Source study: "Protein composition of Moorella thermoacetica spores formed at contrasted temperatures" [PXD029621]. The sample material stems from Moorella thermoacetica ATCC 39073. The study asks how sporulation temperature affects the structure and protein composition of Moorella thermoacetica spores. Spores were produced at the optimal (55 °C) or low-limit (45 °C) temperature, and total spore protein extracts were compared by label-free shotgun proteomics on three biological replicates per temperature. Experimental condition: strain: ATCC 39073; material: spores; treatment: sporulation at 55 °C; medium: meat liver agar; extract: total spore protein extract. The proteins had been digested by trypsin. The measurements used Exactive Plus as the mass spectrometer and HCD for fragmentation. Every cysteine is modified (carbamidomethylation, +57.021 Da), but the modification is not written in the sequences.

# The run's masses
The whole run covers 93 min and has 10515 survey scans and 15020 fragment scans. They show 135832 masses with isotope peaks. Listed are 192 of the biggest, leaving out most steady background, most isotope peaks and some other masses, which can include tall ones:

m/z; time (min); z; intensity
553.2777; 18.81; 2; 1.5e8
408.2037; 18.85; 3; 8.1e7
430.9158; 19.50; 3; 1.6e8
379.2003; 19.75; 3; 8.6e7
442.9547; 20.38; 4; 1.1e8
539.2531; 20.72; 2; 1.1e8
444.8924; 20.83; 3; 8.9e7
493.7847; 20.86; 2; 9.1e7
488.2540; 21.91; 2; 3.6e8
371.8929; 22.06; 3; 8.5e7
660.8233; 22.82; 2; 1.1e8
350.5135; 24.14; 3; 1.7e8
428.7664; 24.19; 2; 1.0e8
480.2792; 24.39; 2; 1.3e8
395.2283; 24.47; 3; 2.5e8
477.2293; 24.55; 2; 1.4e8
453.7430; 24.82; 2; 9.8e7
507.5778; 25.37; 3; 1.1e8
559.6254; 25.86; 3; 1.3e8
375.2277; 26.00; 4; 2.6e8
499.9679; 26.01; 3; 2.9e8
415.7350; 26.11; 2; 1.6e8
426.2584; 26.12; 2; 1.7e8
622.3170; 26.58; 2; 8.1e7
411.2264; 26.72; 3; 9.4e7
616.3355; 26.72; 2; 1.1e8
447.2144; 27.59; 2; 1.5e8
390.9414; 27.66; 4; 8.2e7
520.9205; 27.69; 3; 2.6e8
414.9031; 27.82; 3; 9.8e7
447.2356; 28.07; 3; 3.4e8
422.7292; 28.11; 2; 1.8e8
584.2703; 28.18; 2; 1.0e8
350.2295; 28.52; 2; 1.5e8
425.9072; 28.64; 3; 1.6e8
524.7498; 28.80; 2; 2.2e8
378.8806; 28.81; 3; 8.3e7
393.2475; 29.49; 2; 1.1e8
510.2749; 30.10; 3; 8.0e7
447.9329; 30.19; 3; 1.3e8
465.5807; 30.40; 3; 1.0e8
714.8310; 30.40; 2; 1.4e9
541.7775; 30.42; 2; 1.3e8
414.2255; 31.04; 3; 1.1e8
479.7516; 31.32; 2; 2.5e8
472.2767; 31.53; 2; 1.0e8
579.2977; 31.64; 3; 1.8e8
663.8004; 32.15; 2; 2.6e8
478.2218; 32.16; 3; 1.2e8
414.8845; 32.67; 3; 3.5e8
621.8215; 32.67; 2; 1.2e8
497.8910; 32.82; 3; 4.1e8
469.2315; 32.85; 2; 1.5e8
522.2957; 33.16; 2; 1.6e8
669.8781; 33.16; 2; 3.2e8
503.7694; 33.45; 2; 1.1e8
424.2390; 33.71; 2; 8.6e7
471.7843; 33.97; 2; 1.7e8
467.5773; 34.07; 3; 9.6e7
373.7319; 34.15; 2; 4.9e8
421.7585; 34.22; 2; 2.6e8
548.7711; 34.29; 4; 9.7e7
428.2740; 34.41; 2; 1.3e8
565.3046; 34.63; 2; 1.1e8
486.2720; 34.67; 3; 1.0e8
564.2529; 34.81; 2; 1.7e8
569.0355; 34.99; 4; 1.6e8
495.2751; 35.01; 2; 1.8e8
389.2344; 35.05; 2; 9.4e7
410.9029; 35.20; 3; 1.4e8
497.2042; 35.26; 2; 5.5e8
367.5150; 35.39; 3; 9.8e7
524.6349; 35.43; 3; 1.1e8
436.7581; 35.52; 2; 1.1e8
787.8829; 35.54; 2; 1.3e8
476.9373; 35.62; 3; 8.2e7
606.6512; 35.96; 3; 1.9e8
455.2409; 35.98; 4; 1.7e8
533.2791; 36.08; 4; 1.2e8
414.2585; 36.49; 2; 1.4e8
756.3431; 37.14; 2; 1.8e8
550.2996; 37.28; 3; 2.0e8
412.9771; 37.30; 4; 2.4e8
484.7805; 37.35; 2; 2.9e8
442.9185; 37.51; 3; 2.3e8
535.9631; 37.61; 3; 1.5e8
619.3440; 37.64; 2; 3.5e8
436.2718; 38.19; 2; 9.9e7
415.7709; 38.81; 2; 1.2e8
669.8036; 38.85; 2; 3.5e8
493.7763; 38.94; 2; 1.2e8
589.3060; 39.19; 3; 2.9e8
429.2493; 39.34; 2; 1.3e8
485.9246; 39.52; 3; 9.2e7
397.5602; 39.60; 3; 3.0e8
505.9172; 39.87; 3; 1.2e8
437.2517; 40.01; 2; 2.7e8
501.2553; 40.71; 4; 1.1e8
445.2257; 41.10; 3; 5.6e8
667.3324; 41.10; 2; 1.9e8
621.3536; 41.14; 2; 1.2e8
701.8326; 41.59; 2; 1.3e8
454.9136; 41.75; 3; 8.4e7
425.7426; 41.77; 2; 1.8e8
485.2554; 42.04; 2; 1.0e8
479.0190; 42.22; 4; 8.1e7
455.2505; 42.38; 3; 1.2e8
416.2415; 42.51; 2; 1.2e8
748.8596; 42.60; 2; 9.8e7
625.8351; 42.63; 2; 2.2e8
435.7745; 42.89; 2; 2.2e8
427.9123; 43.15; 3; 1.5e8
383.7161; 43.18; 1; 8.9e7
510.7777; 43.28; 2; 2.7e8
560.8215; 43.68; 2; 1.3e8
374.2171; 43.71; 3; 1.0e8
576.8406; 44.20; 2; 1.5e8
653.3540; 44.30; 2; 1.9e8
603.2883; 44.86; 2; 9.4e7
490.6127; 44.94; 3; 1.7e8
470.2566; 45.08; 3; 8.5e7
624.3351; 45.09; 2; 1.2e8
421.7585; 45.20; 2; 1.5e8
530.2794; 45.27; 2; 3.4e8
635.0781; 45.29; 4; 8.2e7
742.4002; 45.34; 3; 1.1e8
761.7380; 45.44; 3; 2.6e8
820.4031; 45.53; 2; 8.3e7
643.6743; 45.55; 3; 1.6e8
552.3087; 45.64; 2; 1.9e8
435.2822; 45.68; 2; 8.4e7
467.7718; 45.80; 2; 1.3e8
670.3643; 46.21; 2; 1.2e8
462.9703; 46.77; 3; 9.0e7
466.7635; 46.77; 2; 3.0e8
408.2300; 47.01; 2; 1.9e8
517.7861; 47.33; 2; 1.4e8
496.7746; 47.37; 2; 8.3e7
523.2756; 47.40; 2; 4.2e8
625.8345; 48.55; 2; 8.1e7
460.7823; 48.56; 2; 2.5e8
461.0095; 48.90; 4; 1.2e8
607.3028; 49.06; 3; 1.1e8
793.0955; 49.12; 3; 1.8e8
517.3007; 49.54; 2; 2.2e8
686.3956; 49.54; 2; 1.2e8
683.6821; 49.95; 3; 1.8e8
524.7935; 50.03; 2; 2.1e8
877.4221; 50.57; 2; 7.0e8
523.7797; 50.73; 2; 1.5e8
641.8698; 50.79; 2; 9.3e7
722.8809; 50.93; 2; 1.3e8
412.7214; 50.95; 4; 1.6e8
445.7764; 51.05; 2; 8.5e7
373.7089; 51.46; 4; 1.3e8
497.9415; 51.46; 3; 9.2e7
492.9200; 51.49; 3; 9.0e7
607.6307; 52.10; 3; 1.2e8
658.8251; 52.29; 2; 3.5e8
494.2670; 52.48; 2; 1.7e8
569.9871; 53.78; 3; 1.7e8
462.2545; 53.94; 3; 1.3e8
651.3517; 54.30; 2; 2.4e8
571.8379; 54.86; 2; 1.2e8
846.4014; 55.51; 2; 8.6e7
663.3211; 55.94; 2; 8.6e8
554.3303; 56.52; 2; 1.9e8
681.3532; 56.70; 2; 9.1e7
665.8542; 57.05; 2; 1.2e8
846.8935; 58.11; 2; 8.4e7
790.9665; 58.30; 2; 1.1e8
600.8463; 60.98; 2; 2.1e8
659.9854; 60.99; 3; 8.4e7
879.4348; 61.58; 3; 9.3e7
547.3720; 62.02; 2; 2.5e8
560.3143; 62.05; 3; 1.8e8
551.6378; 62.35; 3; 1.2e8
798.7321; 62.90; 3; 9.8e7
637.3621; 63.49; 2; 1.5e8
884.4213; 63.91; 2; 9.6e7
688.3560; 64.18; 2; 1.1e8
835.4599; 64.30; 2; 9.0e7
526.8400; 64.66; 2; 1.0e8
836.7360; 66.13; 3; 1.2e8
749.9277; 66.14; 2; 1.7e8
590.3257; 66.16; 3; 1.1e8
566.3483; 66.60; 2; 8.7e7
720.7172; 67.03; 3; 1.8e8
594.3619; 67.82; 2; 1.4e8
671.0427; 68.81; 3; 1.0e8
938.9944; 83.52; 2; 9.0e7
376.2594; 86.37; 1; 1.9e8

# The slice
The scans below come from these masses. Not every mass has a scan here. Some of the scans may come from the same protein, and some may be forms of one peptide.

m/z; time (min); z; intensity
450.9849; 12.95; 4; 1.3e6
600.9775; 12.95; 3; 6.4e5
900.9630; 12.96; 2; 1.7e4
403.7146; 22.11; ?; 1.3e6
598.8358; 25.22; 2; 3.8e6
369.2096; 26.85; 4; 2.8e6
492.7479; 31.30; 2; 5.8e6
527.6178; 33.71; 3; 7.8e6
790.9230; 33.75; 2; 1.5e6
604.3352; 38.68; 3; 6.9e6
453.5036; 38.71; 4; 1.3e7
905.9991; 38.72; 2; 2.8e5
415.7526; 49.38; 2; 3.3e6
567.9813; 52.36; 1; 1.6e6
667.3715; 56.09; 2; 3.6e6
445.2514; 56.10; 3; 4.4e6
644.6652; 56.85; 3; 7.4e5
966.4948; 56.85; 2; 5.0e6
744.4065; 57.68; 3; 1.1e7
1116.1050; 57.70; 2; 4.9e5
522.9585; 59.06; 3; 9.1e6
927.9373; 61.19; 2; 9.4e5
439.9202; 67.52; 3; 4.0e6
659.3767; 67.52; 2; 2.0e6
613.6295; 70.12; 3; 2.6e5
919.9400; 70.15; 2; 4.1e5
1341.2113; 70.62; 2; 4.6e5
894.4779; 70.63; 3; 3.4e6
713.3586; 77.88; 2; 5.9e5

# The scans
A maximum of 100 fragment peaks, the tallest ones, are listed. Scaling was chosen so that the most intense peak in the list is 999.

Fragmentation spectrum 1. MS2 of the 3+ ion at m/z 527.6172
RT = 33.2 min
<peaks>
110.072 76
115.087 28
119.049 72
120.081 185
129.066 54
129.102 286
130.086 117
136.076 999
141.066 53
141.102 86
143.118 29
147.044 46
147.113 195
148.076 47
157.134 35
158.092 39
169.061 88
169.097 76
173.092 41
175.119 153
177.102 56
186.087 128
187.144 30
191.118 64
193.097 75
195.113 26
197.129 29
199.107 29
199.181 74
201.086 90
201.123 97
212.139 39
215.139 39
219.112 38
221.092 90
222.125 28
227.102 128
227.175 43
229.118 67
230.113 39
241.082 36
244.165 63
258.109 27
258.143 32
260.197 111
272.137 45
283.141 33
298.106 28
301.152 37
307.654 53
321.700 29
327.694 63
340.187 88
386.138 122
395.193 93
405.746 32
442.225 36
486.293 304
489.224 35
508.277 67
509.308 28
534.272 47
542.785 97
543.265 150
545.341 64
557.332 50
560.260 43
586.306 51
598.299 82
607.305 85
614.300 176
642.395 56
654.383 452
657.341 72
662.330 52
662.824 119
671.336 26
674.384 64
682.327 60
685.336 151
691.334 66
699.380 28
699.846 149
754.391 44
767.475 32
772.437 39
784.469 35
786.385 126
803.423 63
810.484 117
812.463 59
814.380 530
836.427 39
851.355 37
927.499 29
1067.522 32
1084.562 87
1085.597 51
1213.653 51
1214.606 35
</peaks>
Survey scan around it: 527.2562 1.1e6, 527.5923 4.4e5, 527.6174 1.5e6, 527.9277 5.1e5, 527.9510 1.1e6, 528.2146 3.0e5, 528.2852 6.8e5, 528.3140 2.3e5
Possible identities: {"RGSGQGAAEIPAPEIK": "99%"}
Protein: Acetyl-CoA carboxylase, biotin carboxyl carrier protein (Moth_1525, Q2RIA5)
Annotation:
y1-H2O	129.10
y1-NH3	130.09
y1	147.11
y2	260.20
b6++	272.14
b7++	307.65
y6++	327.69
int. EIP	340.19
int. PAPE	395.19
y4	486.29
int. PAPEI	508.28
b6	543.27
y5	557.33
a7	586.31
b7	614.30
y6	654.38
a8	657.34
b8	685.34
a9	786.39
b9	814.38

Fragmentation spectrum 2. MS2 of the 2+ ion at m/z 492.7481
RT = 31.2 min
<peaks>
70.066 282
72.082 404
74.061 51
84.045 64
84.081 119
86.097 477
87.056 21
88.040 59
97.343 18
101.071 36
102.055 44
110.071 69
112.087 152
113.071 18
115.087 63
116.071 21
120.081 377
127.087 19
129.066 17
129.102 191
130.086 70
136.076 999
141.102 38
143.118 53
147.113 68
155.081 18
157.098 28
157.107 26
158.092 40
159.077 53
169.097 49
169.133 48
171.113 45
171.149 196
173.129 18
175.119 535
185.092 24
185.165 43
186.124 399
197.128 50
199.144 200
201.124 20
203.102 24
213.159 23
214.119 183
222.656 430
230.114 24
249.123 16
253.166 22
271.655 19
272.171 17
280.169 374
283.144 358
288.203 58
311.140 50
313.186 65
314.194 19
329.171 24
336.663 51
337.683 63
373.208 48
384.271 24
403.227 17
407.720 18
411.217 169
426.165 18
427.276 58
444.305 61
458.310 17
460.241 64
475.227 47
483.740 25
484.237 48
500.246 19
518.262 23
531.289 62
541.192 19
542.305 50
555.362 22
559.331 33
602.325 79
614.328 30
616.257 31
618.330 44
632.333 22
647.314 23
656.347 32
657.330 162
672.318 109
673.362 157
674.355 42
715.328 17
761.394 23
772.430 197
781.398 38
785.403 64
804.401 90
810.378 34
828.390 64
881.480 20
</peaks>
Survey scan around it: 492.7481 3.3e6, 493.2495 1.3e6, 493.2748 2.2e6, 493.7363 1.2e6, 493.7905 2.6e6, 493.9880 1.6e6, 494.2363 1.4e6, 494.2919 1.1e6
Possible identities: {"YFDDLRR": "99%"}
Protein: Acetyl-CoA carboxylase, biotin carboxyl carrier protein (Moth_1525, Q2RIA5)
Annotation:
immonium L/I	86.10
immonium D	88.04
immonium R-NH3	112.09
immonium F	120.08
immonium Y	136.08
y1-H2O	157.11
y1-NH3	158.09
y1	175.12
y4-NH3++	271.66
y4++	280.17
a2	283.14
b2	311.14
y2-NH3	314.19
y5-NH3++	329.17
y5++	337.68
y6++	411.22
b3	426.17
y3-NH3	427.28
y3	444.31
precursor-H2O++	483.74
precursor-NH3++	484.24
int. DDLR	500.25
b4	541.19
y4-NH3	542.31
y4	559.33
y5-H2O	656.35
y5-NH3	657.33
y5	674.36
y6-NH3	804.40
b6	810.38
Likely co-fragmented peptide: NVVAAGLADR [z=2] - b2 214.12, b3 313.19, y5 531.29, y6 602.33, y7 673.36, y8 772.43

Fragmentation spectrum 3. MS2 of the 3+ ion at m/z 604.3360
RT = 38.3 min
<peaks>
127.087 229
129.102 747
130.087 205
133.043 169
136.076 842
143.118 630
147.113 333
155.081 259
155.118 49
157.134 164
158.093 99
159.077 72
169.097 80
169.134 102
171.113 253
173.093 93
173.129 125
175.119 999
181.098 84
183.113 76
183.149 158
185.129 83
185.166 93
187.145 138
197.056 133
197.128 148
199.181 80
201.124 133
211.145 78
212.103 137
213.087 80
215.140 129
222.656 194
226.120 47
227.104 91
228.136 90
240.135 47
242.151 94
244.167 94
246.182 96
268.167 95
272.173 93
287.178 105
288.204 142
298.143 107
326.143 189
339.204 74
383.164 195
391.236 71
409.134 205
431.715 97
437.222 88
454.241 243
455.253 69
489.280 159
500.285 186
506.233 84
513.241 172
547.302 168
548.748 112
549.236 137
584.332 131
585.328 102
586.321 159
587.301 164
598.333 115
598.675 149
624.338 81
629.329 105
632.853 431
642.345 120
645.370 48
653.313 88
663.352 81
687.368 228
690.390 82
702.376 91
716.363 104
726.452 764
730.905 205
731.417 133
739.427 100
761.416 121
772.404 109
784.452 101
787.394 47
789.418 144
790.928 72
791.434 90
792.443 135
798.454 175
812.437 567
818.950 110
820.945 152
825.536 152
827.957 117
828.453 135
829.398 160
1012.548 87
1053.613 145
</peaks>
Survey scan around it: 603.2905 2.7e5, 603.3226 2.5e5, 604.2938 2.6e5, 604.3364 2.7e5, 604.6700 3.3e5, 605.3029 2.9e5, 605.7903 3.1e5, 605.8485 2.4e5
Possible identities: {"GLYGRPPAPISEEIRR": "99%"}
Protein: Acetyl-CoA carboxylase, biotin carboxyl carrier protein (Moth_1525, Q2RIA5)
Annotation:
immonium Y	136.08
a2	143.12
y1-NH3	158.09
b2	171.11
y1	175.12
y3++	222.66
y4++	287.18
b9++	455.25
y8++	500.29
b5	547.30
y10++	584.33
y15+++	585.33
precursor-H2O+++	598.33
y11-NH3++	624.34
y11++	632.85
y5	702.38
y13-NH3++	730.91
y13++	739.43
y6-NH3	772.40
a8	784.45
y6	789.42
b8	812.44
b15++	818.95
y14++	820.95

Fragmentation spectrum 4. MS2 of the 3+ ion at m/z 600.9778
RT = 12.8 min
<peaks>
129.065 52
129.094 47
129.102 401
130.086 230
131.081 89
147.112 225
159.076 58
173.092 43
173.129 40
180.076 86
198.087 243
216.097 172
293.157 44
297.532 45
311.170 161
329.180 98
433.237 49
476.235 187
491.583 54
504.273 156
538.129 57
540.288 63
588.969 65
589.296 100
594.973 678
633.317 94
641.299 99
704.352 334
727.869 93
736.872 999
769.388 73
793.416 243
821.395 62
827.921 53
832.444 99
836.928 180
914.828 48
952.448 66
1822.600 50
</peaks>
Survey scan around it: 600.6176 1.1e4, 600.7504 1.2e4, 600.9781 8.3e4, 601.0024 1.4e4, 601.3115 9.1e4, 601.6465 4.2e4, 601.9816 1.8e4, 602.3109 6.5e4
Possible identities: {"QSLPSRGQDKAEAGGTAK": "99%"}
Protein: Acetyl-CoA carboxylase, biotin carboxyl carrier protein (Moth_1525, Q2RIA5)
Annotation:
int. AG	129.07
y1-H2O	129.10
y1-NH3	130.09
int. GT-CO	131.08
y1	147.11
int. GT	159.08
int. TA	173.09
b2-H2O	198.09
b2	216.10
b3-H2O	311.17
b3	329.18
y5	433.24
b9-H2O++	476.24
y15+++	491.58
y6	504.27
b10-H2O++	540.29
precursor-H2O+++	594.97
y7	633.32
int. PSRGQD	641.30
y8	704.35
y15-H2O++	727.87
y15++	736.87
y16++	793.42
y9	832.44
y17++	836.93
b9-NH3	952.45

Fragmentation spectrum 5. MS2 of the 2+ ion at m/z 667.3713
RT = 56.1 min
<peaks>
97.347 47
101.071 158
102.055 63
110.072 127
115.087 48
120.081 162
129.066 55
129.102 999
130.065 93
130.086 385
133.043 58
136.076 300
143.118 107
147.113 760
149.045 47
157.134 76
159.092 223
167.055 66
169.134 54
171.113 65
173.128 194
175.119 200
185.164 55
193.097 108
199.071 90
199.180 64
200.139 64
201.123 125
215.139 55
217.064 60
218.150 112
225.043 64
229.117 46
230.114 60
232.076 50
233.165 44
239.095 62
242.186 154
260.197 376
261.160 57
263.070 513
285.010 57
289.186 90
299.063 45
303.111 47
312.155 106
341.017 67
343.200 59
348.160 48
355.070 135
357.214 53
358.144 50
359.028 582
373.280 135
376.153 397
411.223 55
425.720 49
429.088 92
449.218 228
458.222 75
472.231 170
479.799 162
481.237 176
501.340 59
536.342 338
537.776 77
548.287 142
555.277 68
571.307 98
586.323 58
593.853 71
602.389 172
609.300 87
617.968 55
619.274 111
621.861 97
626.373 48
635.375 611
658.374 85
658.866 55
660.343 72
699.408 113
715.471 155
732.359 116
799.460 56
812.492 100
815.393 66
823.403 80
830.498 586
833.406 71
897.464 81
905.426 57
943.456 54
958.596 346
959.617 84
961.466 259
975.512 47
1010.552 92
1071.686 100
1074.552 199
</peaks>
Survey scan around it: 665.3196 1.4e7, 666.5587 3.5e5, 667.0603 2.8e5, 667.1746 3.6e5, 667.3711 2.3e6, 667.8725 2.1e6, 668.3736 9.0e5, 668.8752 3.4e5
Possible identities: {"M(ox)DLKDITQLIK": "99%"}
Protein: Acetyl-CoA carboxylase, biotin carboxyl carrier protein (Moth_1525, Q2RIA5)
Annotation:
immonium Q	101.07
y1-H2O	129.10
y1-NH3	130.09
y1	147.11
b2-CH4SO	199.07
int. DL-CO	201.12
int. IT	215.14
int. DL	229.12
int. TQ	230.11
y2-H2O	242.19
y2	260.20
b2	263.07
b3-CH4SO	312.16
int. ITQ	343.20
a3	348.16
int. DLK	357.21
b3-H2O	358.14
y3	373.28
b3	376.15
int. DITQ	458.22
b8-H2O++	472.23
y8++	479.80
b8++	481.24
y4	501.34
y9++	536.34
b9++	537.78
b5-CH4SO	555.28
y10++	593.85
y5	602.39
b5	619.27
precursor-CH4SO++	635.38
precursor-H2O++	658.37
precursor-NH3++	658.87
y6	715.47
b6	732.36
y7-H2O	812.49
b7-H2O	815.39
y7	830.50
b7	833.41
b8-CH4SO	897.46
b8-H2O	943.46
y8	958.60
b8	961.47
b9-CH4SO	1010.55
y9	1071.69
b9	1074.55

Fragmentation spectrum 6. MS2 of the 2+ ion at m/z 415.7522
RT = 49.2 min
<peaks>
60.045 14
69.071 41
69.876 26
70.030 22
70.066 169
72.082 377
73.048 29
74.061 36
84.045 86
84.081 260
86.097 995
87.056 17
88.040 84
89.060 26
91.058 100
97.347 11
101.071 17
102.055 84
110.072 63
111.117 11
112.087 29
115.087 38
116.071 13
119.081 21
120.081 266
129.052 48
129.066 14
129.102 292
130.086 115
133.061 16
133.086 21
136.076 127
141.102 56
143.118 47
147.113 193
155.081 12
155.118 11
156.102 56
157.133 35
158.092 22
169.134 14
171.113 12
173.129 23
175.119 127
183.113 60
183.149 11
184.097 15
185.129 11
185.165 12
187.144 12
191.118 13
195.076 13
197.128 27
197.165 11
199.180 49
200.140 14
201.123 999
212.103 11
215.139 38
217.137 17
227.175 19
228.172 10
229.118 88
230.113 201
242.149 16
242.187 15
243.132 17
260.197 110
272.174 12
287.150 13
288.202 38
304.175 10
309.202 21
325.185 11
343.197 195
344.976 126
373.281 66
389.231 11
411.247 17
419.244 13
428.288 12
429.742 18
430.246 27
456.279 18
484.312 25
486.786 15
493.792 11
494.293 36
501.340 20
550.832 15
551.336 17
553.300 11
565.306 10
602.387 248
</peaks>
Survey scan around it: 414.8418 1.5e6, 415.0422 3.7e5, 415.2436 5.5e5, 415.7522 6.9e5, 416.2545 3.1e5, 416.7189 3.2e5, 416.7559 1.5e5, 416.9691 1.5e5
Against scan 5, the neutral mass is about 503.24 Da lighter. Shared peaks include that scan's y1, y2, y3, y4 and y5. Moved by the same mass: that scan's b6 to 229.12 (b2 here).
Possible identities: {"DITQLIK": "95%"}
Protein: Acetyl-CoA carboxylase, biotin carboxyl carrier protein (Moth_1525, Q2RIA5)
Annotation:
immonium T	74.06
immonium Q-NH3	84.05
immonium K-NH3	84.08
immonium L/I	86.10
a1	88.04
immonium Q	101.07
y1-H2O	129.10
y1-NH3	130.09
y1	147.11
int. IT-CO	187.14
int. IT-H2O	197.13
int. LI-CO	199.18
a2	201.12
int. TQ-H2O	212.10
int. IT	215.14
int. LI	227.18
b2	229.12
int. TQ	230.11
int. QL	242.15
y2-H2O	242.19
y2	260.20
int. ITQ-H2O	325.19
int. ITQ	343.20
y3	373.28
int. ITQL	456.28
y4-NH3	484.31
y4	501.34
b5-H2O	553.30
y5	602.39

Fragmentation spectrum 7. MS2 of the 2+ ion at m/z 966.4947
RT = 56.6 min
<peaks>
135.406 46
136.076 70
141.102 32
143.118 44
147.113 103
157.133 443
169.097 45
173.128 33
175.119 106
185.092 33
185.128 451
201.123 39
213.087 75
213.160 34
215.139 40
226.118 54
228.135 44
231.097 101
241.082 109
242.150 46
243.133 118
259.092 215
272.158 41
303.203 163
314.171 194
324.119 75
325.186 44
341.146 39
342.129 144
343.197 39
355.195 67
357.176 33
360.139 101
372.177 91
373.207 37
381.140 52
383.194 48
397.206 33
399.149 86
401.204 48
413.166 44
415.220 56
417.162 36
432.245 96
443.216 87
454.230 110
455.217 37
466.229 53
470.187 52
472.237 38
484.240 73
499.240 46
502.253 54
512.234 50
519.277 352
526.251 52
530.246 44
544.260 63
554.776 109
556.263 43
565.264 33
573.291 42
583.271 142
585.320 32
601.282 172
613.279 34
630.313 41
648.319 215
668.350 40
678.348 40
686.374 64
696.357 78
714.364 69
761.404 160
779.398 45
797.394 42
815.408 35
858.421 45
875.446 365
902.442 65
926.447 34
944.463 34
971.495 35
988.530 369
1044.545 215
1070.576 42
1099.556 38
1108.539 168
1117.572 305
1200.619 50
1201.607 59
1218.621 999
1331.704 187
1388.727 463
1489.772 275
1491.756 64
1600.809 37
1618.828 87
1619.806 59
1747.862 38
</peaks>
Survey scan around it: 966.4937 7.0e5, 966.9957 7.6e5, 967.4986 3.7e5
Possible identities: {"ALEETGITELNLESEGVK": "99%"}
Protein: Acetyl-CoA carboxylase, biotin carboxyl carrier protein (Moth_1525, Q2RIA5)
Annotation:
y1	147.11
a2	157.13
b2	185.13
int. ET-H2O	213.09
int. IT	215.14
int. LN	228.14
int. ET	231.10
int. EE-H2O	241.08
int. LE	243.13
int. EE	259.09
int. TGI	272.16
y3	303.20
b3	314.17
int. EET-H2O	342.13
int. ELN	357.18
int. EET	360.14
int. LEE	372.18
int. TGIT	373.21
int. ETGI	401.20
y4-NH3	415.22
int. EETG	417.16
y4	432.25
b4	443.22
y5-NH3	502.25
y5	519.28
b5-H2O	526.25
b5	544.26
a6	573.29
b6-H2O	583.27
b6	601.28
y6-H2O	630.31
y6	648.32
a7	686.37
b7-H2O	696.36
b7	714.36
y7	761.40
b8	815.41
y8-NH3	858.42
y8	875.45
b9-H2O	926.45
b9	944.46
y9-NH3	971.50
y9	988.53
y10-H2O	1099.56
y10	1117.57
y11-H2O	1200.62
y11	1218.62
y12	1331.70
y13	1388.73
y14	1489.77
y15-H2O	1600.81
y15	1618.83
y16	1747.86

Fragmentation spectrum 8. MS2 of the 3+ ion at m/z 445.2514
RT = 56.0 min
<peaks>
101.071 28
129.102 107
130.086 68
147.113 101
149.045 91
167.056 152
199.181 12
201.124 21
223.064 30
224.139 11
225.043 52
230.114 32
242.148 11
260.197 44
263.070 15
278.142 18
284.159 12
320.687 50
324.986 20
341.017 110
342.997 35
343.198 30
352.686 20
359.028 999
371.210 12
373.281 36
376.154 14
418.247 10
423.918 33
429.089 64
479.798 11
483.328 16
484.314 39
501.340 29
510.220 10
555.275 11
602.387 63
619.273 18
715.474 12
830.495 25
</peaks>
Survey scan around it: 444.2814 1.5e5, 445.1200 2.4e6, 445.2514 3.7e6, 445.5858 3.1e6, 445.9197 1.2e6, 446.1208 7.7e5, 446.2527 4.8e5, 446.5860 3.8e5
The same neutral mass as scan 5, in a different charge state and at about the same time. Shared peaks include scan 5's y1, y2, y3, y4, y5, y6, y7 and y8++.
Possible identities: {"M(ox)DLKDITQLIK": "99%"}
Protein: Acetyl-CoA carboxylase, biotin carboxyl carrier protein (Moth_1525, Q2RIA5)
Annotation:
immonium Q	101.07
y1-H2O	129.10
y1-NH3	130.09
y1	147.11
y2	260.20
b2	263.07
y3	373.28
b3	376.15
precursor-CH4SO+++	423.92
y8++	479.80
y4-H2O	483.33
y4-NH3	484.31
y4	501.34
b5-CH4SO	555.28
y5	602.39
b5	619.27
y6	715.47
y7	830.50

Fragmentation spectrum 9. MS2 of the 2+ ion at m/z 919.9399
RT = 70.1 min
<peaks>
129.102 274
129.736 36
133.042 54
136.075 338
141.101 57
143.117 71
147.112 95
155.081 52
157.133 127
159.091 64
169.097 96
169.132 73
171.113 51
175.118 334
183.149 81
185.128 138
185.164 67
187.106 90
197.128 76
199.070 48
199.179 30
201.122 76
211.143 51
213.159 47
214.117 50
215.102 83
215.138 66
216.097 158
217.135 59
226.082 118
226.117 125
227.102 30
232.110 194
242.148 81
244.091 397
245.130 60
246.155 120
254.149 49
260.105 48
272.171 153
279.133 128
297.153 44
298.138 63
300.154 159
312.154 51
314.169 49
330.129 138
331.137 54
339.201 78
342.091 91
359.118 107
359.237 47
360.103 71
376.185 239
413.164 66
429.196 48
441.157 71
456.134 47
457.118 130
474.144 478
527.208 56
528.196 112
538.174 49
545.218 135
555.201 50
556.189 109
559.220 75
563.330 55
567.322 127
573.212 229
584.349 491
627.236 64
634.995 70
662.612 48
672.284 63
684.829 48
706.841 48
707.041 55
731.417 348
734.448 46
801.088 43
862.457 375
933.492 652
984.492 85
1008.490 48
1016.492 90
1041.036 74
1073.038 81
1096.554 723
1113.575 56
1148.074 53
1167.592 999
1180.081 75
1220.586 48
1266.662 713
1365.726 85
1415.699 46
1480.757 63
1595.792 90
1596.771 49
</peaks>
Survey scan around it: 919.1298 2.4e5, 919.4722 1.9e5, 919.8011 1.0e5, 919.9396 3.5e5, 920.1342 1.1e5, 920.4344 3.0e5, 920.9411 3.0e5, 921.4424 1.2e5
Possible identities: {"NEDDVVAYAMFPQIAR": "99%"}
Protein: Acetyl-CoA carboxylase, biotin carboxyl carrier protein (Moth_1525, Q2RIA5)
Annotation:
immonium Y	136.08
int. VA-CO	143.12
int. IA-CO	157.13
int. VA	171.11
y1	175.12
int. IA	185.13
int. DV-CO	187.11
int. DV	215.10
a2	216.10
b2-H2O	226.08
int. PQ	226.12
int. QI	242.15
b2	244.09
y2	246.16
int. DVV	314.17
int. DDV	330.13
int. PQI	339.20
b3-NH3	342.09
b3	359.12
y3	359.24
int. EDD	360.10
int. DDVV	429.20
b4-H2O	456.13
b4-NH3	457.12
b4	474.14
a5	545.22
b5-H2O	555.20
b5-NH3	556.19
y5-NH3	567.32
b5	573.21
y5	584.35
b6	672.28
y6	731.42
y7	862.46
y8	933.49
y9	1096.55
y10	1167.59
y11	1266.66
y12	1365.73
y13	1480.76
y14	1595.79

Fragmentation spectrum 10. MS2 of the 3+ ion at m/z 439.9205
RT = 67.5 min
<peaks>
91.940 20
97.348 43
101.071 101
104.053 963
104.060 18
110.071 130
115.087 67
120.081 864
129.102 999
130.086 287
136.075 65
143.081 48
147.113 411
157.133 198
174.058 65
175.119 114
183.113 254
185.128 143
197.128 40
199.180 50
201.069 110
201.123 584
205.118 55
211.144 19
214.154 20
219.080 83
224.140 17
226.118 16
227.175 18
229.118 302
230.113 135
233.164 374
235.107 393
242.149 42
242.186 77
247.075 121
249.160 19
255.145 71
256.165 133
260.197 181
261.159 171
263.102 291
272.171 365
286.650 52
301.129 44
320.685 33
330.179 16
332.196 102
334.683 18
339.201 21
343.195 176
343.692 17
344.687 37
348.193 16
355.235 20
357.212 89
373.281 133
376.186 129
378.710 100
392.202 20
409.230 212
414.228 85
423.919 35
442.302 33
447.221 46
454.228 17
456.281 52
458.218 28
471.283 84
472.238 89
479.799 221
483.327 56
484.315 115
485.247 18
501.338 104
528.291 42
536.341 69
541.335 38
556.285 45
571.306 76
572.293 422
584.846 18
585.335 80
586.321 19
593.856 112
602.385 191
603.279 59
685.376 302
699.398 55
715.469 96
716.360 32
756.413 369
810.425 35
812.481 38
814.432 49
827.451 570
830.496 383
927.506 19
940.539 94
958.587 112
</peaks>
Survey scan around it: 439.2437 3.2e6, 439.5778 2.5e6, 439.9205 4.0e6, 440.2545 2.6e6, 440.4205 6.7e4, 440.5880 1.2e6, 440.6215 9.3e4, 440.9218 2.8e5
Compared with scan 5, this peptide measures about 15.99 Da lighter. Shared peaks include that scan's y4, y5, y6, y7, y8, y8++, y9++ and y10++. Shifted by that mass: that scan's b2 to 247.08, b5 to 603.28, b6 to 716.36.
Possible identities: {"MDLKDITQLIK": "99%"}
Protein: Acetyl-CoA carboxylase, biotin carboxyl carrier protein (Moth_1525, Q2RIA5)
Annotation:
immonium Q	101.07
immonium M	104.05
y1-H2O	129.10
y1-NH3	130.09
y1	147.11
a2	219.08
y2-H2O	242.19
b2	247.08
y2	260.20
int. ITQ	343.20
int. QLI	355.24
int. DLK	357.21
y3	373.28
int. ITQL	456.28
y8-NH3++	471.28
int. DLKD	472.24
y8++	479.80
y4-H2O	483.33
y4-NH3	484.32
y4	501.34
y9++	536.34
y10-H2O++	584.85
y10-NH3++	585.34
b10++	586.32
y10++	593.86
y5	602.39
b5	603.28
y6	715.47
b6	716.36
y7-H2O	812.48
y7	830.50
y8	958.59
Likely co-fragmented peptide: LDFLAALYHPR [z=3] - y1 175.12, b2 229.12, y2 272.17, b3 376.19, y3 409.23, y4 572.29, y5 685.38, y6 756.41, y7 827.45, y8 940.54

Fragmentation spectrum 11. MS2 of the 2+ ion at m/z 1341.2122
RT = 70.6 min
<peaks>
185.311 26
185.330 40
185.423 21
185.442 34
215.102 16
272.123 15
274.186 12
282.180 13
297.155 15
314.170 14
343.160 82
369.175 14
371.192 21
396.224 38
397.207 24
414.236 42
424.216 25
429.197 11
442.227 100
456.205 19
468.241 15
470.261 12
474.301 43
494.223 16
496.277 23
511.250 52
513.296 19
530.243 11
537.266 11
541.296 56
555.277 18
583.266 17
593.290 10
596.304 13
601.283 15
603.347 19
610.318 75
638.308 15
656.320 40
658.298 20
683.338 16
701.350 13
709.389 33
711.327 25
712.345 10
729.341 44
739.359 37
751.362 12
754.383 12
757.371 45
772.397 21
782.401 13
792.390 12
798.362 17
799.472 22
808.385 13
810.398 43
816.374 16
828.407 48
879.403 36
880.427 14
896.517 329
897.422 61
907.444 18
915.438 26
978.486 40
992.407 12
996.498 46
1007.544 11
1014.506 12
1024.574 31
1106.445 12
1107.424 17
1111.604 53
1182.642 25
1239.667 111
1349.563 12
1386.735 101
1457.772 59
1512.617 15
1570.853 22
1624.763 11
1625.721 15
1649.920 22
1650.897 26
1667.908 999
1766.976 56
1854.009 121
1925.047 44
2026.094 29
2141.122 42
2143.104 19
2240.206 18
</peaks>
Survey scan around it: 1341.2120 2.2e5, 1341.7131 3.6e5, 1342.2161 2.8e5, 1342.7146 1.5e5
Possible identities: {"AGVDVVDTASVPLAFGASQPPVETVVR": "99%"}
Protein: Acetyl-CoA carboxylase, biotin carboxyl carrier protein (Moth_1525, Q2RIA5)
Annotation:
int. VD	215.10
int. GVD	272.12
y2	274.19
int. PLA	282.18
int. VDV	314.17
b4	343.16
int. GVDV	371.19
a5	414.24
b5-H2O	424.22
int. DVVD	429.20
b5	442.23
y4	474.30
b6	541.30
y5	603.35
b7-H2O	638.31
b7	656.32
b8-H2O	739.36
b8	757.37
y7	799.47
b9-H2O	810.40
b9	828.41
y8	896.52
b10-H2O	897.42
b10	915.44
b11-H2O	996.50
y9-NH3	1007.54
b11	1014.51
y9	1024.57
y10	1111.60
y11	1182.64
y12	1239.67
y13	1386.74
y14	1457.77
y15	1570.85
y16	1667.91
y17	1766.98
y18	1854.01
y19	1925.05
y20	2026.09
y21	2141.12

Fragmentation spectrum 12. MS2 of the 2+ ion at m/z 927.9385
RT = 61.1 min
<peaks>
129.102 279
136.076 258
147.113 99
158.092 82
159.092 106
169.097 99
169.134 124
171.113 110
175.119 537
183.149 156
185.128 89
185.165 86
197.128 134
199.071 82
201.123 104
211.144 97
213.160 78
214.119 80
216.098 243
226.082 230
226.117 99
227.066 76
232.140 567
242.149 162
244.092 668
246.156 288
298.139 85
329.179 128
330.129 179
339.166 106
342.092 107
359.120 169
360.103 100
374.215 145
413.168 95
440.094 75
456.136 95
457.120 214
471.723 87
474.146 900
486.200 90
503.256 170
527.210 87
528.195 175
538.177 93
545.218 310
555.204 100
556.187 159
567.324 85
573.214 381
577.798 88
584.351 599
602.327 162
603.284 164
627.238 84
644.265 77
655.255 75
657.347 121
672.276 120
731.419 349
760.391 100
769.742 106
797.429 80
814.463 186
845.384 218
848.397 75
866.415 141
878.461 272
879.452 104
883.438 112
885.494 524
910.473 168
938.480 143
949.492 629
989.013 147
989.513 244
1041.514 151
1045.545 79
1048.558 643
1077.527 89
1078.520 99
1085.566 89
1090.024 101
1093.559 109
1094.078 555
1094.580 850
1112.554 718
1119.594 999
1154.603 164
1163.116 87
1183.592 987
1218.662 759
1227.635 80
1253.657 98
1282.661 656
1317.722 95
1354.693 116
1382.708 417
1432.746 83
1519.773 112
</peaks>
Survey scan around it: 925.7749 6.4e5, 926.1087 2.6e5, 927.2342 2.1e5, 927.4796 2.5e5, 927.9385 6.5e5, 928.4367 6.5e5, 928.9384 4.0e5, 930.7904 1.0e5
Relative to scan 9, this peptide measures about 16.00 Da heavier. Recurring here: scan 9's b2, b3, b4, b5, y1, y2, y5 and y6. Shifted by that mass: that scan's y7 to 878.46, y8 to 949.49, y9 to 1112.55, y10 to 1183.59, y11 to 1282.66.
Possible identities: {"NEDDVVAYAM(ox)FPQIAR": "99%"}
Protein: Acetyl-CoA carboxylase, biotin carboxyl carrier protein (Moth_1525, Q2RIA5)
Annotation:
immonium Y	136.08
y1-NH3	158.09
int. VA	171.11
y1	175.12
int. IA	185.13
a2	216.10
b2-H2O	226.08
int. PQ	226.12
b2-NH3	227.07
int. QI	242.15
b2	244.09
y2	246.16
int. DDV	330.13
b3-NH3	342.09
b3	359.12
int. EDD	360.10
b4-H2O	456.14
b4-NH3	457.12
b4	474.15
a5	545.22
b5-H2O	555.20
b5-NH3	556.19
y5-NH3	567.32
b5	573.21
y5	584.35
b6-NH3	655.26
y6	731.42
y7	878.46
y8-CH4SO	885.49
y8	949.49
y9-CH4SO	1048.56
y9	1112.55
y10-CH4SO	1119.59
y10	1183.59
y11-CH4SO	1218.66
y11	1282.66
y12-CH4SO	1317.72

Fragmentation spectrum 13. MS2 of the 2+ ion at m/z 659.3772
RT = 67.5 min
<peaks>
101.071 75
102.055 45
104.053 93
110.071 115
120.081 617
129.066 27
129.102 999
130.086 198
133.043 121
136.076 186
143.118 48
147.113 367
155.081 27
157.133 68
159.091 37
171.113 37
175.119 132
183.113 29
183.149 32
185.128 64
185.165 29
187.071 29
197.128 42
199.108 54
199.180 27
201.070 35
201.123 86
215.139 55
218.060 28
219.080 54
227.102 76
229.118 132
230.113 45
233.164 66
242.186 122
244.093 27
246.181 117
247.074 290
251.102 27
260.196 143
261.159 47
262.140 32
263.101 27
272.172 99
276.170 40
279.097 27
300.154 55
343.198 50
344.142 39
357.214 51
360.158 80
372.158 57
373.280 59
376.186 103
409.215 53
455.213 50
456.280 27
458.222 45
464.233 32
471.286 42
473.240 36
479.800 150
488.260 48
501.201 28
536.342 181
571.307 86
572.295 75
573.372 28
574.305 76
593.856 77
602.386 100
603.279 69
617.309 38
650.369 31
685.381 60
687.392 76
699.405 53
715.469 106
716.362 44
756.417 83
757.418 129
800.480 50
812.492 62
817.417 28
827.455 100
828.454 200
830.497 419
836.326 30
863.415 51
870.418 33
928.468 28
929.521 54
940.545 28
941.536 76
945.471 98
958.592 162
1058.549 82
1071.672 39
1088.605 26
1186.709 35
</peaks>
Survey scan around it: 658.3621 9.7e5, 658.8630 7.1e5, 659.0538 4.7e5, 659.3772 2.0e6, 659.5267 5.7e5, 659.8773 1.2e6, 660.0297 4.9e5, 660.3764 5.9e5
The same neutral mass as scan 10, in a different charge state and at about the same time. The peaks in common include that scan's y3, y5, y6, y7, y8, y8++, y9++ and y10++.
Possible identities: {"MDLKDITQLIK": "99%"}
Protein: Acetyl-CoA carboxylase, biotin carboxyl carrier protein (Moth_1525, Q2RIA5)
Annotation:
immonium Q	101.07
immonium M	104.05
y1-H2O	129.10
y1-NH3	130.09
y1	147.11
a2	219.08
y2-H2O	242.19
b2	247.07
y2	260.20
int. ITQ	343.20
int. DLK	357.21
b3	360.16
y3	373.28
b7++	409.22
int. ITQL	456.28
int. DITQ	458.22
b8-H2O++	464.23
y8-NH3++	471.29
b8++	473.24
y8++	479.80
y9++	536.34
y10++	593.86
y5	602.39
b5	603.28
precursor-H2O++	650.37
y6	715.47
b6	716.36
y7-H2O	812.49
b7	817.42
y7	830.50
b8	945.47
y8	958.59
b9	1058.55
y9	1071.67
y10	1186.71

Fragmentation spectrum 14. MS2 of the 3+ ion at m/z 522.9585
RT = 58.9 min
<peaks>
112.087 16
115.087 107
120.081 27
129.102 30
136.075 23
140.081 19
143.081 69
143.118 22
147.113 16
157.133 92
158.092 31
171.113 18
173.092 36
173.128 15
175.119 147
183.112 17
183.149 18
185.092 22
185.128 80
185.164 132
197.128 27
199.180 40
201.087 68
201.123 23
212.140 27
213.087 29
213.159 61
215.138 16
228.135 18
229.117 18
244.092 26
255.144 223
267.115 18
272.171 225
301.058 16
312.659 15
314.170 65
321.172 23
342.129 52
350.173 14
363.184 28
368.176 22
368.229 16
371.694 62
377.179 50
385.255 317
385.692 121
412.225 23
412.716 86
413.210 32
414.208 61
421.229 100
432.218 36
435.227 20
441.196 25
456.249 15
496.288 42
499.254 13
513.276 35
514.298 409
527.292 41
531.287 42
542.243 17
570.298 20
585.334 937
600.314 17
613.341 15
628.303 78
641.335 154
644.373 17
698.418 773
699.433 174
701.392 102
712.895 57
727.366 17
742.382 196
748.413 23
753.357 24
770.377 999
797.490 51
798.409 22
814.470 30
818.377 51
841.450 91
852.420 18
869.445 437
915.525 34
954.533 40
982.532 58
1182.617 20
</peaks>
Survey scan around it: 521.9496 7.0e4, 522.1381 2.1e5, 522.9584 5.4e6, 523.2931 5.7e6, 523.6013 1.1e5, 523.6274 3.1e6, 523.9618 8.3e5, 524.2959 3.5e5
Possible identities: {"AADRINEVLAEIPR": "99%"}
Protein: Acetyl-CoA carboxylase, biotin carboxyl carrier protein (Moth_1525, Q2RIA5)
Annotation:
immonium R-NH3	112.09
a2	115.09
b2	143.08
int. LA-CO	157.13
y1-NH3	158.09
int. AE-CO	173.09
y1	175.12
int. LA	185.13
int. VL-CO	185.16
int. AE	201.09
int. EV-CO	201.12
int. VL	213.16
int. IN	228.14
int. EV	229.12
int. NE	244.09
y2-NH3	255.14
y2	272.17
b6-NH3++	312.66
int. LAE	314.17
b6++	321.17
y3-NH3	368.23
b7-NH3++	377.18
y3	385.26
b7++	385.69
b4	414.21
b8++	435.23
y4-H2O	496.29
int. RINE	513.28
y4	514.30
b5	527.29
y5	585.33
a6	613.34
b6	641.34
y6	698.42
y12++	712.90
a7	742.38
y13++	748.41
b7-NH3	753.36
b7	770.38
y7	797.49
a8	841.45
b8-NH3	852.42
b8	869.45
a9	954.53
b9	982.53
b11	1182.62

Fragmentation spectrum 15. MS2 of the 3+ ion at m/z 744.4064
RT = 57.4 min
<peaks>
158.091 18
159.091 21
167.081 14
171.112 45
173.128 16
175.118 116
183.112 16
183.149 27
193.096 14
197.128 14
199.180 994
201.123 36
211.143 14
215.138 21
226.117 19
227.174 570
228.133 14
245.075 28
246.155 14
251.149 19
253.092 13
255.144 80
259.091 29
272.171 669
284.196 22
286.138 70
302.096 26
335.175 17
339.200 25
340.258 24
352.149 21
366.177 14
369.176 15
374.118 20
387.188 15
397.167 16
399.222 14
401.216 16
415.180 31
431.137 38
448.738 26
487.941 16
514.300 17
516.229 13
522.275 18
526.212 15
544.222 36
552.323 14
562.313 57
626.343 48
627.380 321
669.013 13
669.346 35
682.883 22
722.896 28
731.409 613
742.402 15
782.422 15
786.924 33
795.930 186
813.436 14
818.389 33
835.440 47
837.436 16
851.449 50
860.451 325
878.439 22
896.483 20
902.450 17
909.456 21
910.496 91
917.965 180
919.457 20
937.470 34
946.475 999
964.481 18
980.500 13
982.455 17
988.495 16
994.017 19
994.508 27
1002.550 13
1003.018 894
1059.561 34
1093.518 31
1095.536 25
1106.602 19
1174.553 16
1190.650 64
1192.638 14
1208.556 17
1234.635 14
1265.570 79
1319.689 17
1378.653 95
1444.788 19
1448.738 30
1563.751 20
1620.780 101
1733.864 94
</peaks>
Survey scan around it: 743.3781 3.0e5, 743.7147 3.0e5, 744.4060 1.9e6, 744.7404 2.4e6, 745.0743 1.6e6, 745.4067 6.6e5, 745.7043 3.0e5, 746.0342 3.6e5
Possible identities: {"LIIGDEEPIQGRPADILEPR": "99%"}
Protein: Acetyl-CoA carboxylase, biotin carboxyl carrier protein (Moth_1525, Q2RIA5)
Annotation:
y1-NH3	158.09
int. IG	171.11
y1	175.12
int. PI-CO	183.15
a2	199.18
int. PI	211.14
b2	227.17
int. DE	245.08
y2-NH3	255.14
int. EE	259.09
y2	272.17
int. IIG	284.20
int. IGD	286.14
int. GDE	302.10
int. PIQ	339.20
b3	340.26
int. DEE	374.12
int. IIGD	399.22
y3	401.22
int. IGDE	415.18
int. GDEE	431.14
y4	514.30
int. PIQGR	552.32
y10++	562.31
y11++	626.34
y5	627.38
y18+++	669.01
y12++	682.88
y13-NH3++	722.90
y13++	731.41
y6	742.40
y14-H2O++	786.92
y14++	795.93
y7	813.44
y15-H2O++	851.45
y15++	860.45
y16-NH3++	909.46
y8	910.50
y16++	917.97
y17-H2O++	937.47
y17++	946.48
y18-H2O++	994.02
y18-NH3++	994.51
y18++	1003.02
y19++	1059.56
y13-NH3	1444.79

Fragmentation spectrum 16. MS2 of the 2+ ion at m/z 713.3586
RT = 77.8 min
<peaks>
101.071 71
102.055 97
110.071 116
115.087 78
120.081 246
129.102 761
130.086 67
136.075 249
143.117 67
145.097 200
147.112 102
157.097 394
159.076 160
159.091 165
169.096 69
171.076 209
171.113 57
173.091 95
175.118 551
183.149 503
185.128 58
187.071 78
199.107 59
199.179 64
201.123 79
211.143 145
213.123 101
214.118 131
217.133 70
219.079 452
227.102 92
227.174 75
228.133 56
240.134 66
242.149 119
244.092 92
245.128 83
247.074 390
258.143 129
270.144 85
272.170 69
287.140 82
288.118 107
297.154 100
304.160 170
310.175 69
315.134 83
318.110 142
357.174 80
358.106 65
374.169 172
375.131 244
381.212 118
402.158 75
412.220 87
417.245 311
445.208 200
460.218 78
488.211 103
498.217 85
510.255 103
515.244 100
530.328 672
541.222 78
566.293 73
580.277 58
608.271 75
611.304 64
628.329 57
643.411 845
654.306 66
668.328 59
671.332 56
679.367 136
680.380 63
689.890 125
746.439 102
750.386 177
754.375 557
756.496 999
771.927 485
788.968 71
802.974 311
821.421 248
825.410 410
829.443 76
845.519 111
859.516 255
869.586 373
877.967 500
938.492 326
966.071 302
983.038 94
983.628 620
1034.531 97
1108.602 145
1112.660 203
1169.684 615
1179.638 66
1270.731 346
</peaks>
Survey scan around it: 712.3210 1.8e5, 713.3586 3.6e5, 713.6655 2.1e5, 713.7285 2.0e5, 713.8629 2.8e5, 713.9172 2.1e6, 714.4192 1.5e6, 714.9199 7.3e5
Possible identities: {"DMAGLLAPFEAYK": "99%"}
Protein: Acetyl-CoA carboxylase, biotin carboxyl carrier protein (Moth_1525, Q2RIA5)
Annotation:
immonium E	102.06
immonium F	120.08
y1-H2O	129.10
y1-NH3	130.09
immonium Y	136.08
y1	147.11
a2	219.08
b2	247.07
y2	310.18
b3	318.11
b4	375.13
y3	381.21
a5	460.22
b5	488.21
y4	510.26
y6	754.38
y7	825.41
y8	938.49
y10	1108.60
y11	1179.64
Likely co-fragmented peptide: GVTGENLLILLER [z=2] - b2 157.10, y1 175.12, b3 258.14, y2 304.16, y3 417.25, y4 530.33, y5 643.41, b7 671.33, y6 756.50, y9 1112.66, y10 1169.68, y11 1270.73

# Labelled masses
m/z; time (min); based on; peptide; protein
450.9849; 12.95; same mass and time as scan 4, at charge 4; QSLPSRGQDKAEAGGTAK; Acetyl-CoA carboxylase, biotin carboxyl carrier protein (Q2RIA5)
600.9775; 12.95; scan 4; QSLPSRGQDKAEAGGTAK; Acetyl-CoA carboxylase, biotin carboxyl carrier protein (Q2RIA5)
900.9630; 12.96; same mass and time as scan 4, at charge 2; QSLPSRGQDKAEAGGTAK; Acetyl-CoA carboxylase, biotin carboxyl carrier protein (Q2RIA5)
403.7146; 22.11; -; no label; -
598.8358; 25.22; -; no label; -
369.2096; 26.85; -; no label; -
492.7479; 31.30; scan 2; YFDDLRR; Acetyl-CoA carboxylase, biotin carboxyl carrier protein (Q2RIA5)
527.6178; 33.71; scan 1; RGSGQGAAEIPAPEIK; Acetyl-CoA carboxylase, biotin carboxyl carrier protein (Q2RIA5)
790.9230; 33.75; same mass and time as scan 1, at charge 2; RGSGQGAAEIPAPEIK; Acetyl-CoA carboxylase, biotin carboxyl carrier protein (Q2RIA5)
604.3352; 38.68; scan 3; GLYGRPPAPISEEIRR; Acetyl-CoA carboxylase, biotin carboxyl carrier protein (Q2RIA5)
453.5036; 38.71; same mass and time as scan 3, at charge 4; GLYGRPPAPISEEIRR; Acetyl-CoA carboxylase, biotin carboxyl carrier protein (Q2RIA5)
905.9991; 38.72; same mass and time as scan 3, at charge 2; GLYGRPPAPISEEIRR; Acetyl-CoA carboxylase, biotin carboxyl carrier protein (Q2RIA5)
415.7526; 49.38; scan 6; DITQLIK; Acetyl-CoA carboxylase, biotin carboxyl carrier protein (Q2RIA5)
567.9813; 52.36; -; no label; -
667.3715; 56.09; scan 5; M(ox)DLKDITQLIK; Acetyl-CoA carboxylase, biotin carboxyl carrier protein (Q2RIA5)
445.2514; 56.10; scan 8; M(ox)DLKDITQLIK; Acetyl-CoA carboxylase, biotin carboxyl carrier protein (Q2RIA5)
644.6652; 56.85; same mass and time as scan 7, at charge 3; ALEETGITELNLESEGVK; Acetyl-CoA carboxylase, biotin carboxyl carrier protein (Q2RIA5)
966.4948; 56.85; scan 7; ALEETGITELNLESEGVK; Acetyl-CoA carboxylase, biotin carboxyl carrier protein (Q2RIA5)
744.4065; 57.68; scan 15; LIIGDEEPIQGRPADILEPR; Acetyl-CoA carboxylase, biotin carboxyl carrier protein (Q2RIA5)
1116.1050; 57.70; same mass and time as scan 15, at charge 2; LIIGDEEPIQGRPADILEPR; Acetyl-CoA carboxylase, biotin carboxyl carrier protein (Q2RIA5)
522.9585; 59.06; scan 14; AADRINEVLAEIPR; Acetyl-CoA carboxylase, biotin carboxyl carrier protein (Q2RIA5)
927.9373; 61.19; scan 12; NEDDVVAYAM(ox)FPQIAR; Acetyl-CoA carboxylase, biotin carboxyl carrier protein (Q2RIA5)
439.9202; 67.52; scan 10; MDLKDITQLIK; Acetyl-CoA carboxylase, biotin carboxyl carrier protein (Q2RIA5)
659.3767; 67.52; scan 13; MDLKDITQLIK; Acetyl-CoA carboxylase, biotin carboxyl carrier protein (Q2RIA5)
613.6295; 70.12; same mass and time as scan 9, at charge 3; NEDDVVAYAMFPQIAR; Acetyl-CoA carboxylase, biotin carboxyl carrier protein (Q2RIA5)
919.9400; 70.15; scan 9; NEDDVVAYAMFPQIAR; Acetyl-CoA carboxylase, biotin carboxyl carrier protein (Q2RIA5)
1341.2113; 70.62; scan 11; AGVDVVDTASVPLAFGASQPPVETVVR; Acetyl-CoA carboxylase, biotin carboxyl carrier protein (Q2RIA5)
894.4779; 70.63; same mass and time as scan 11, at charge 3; AGVDVVDTASVPLAFGASQPPVETVVR; Acetyl-CoA carboxylase, biotin carboxyl carrier protein (Q2RIA5)
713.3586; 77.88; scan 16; DMAGLLAPFEAYK; Acetyl-CoA carboxylase, biotin carboxyl carrier protein (Q2RIA5)

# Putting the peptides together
- Scans 1, 2, 3, 4, 5, 6, 7, 8, 9, 10, 11, 12, 13, 14, 15 and 16: 12 peptides of Acetyl-CoA carboxylase, biotin carboxyl carrier protein (Moth_1525, Q2RIA5). These scans cover residues 201-213, 247-273, 295-301, 339-352, 397-432, 446-461, 477-523 and 528-543 of its 643 residues.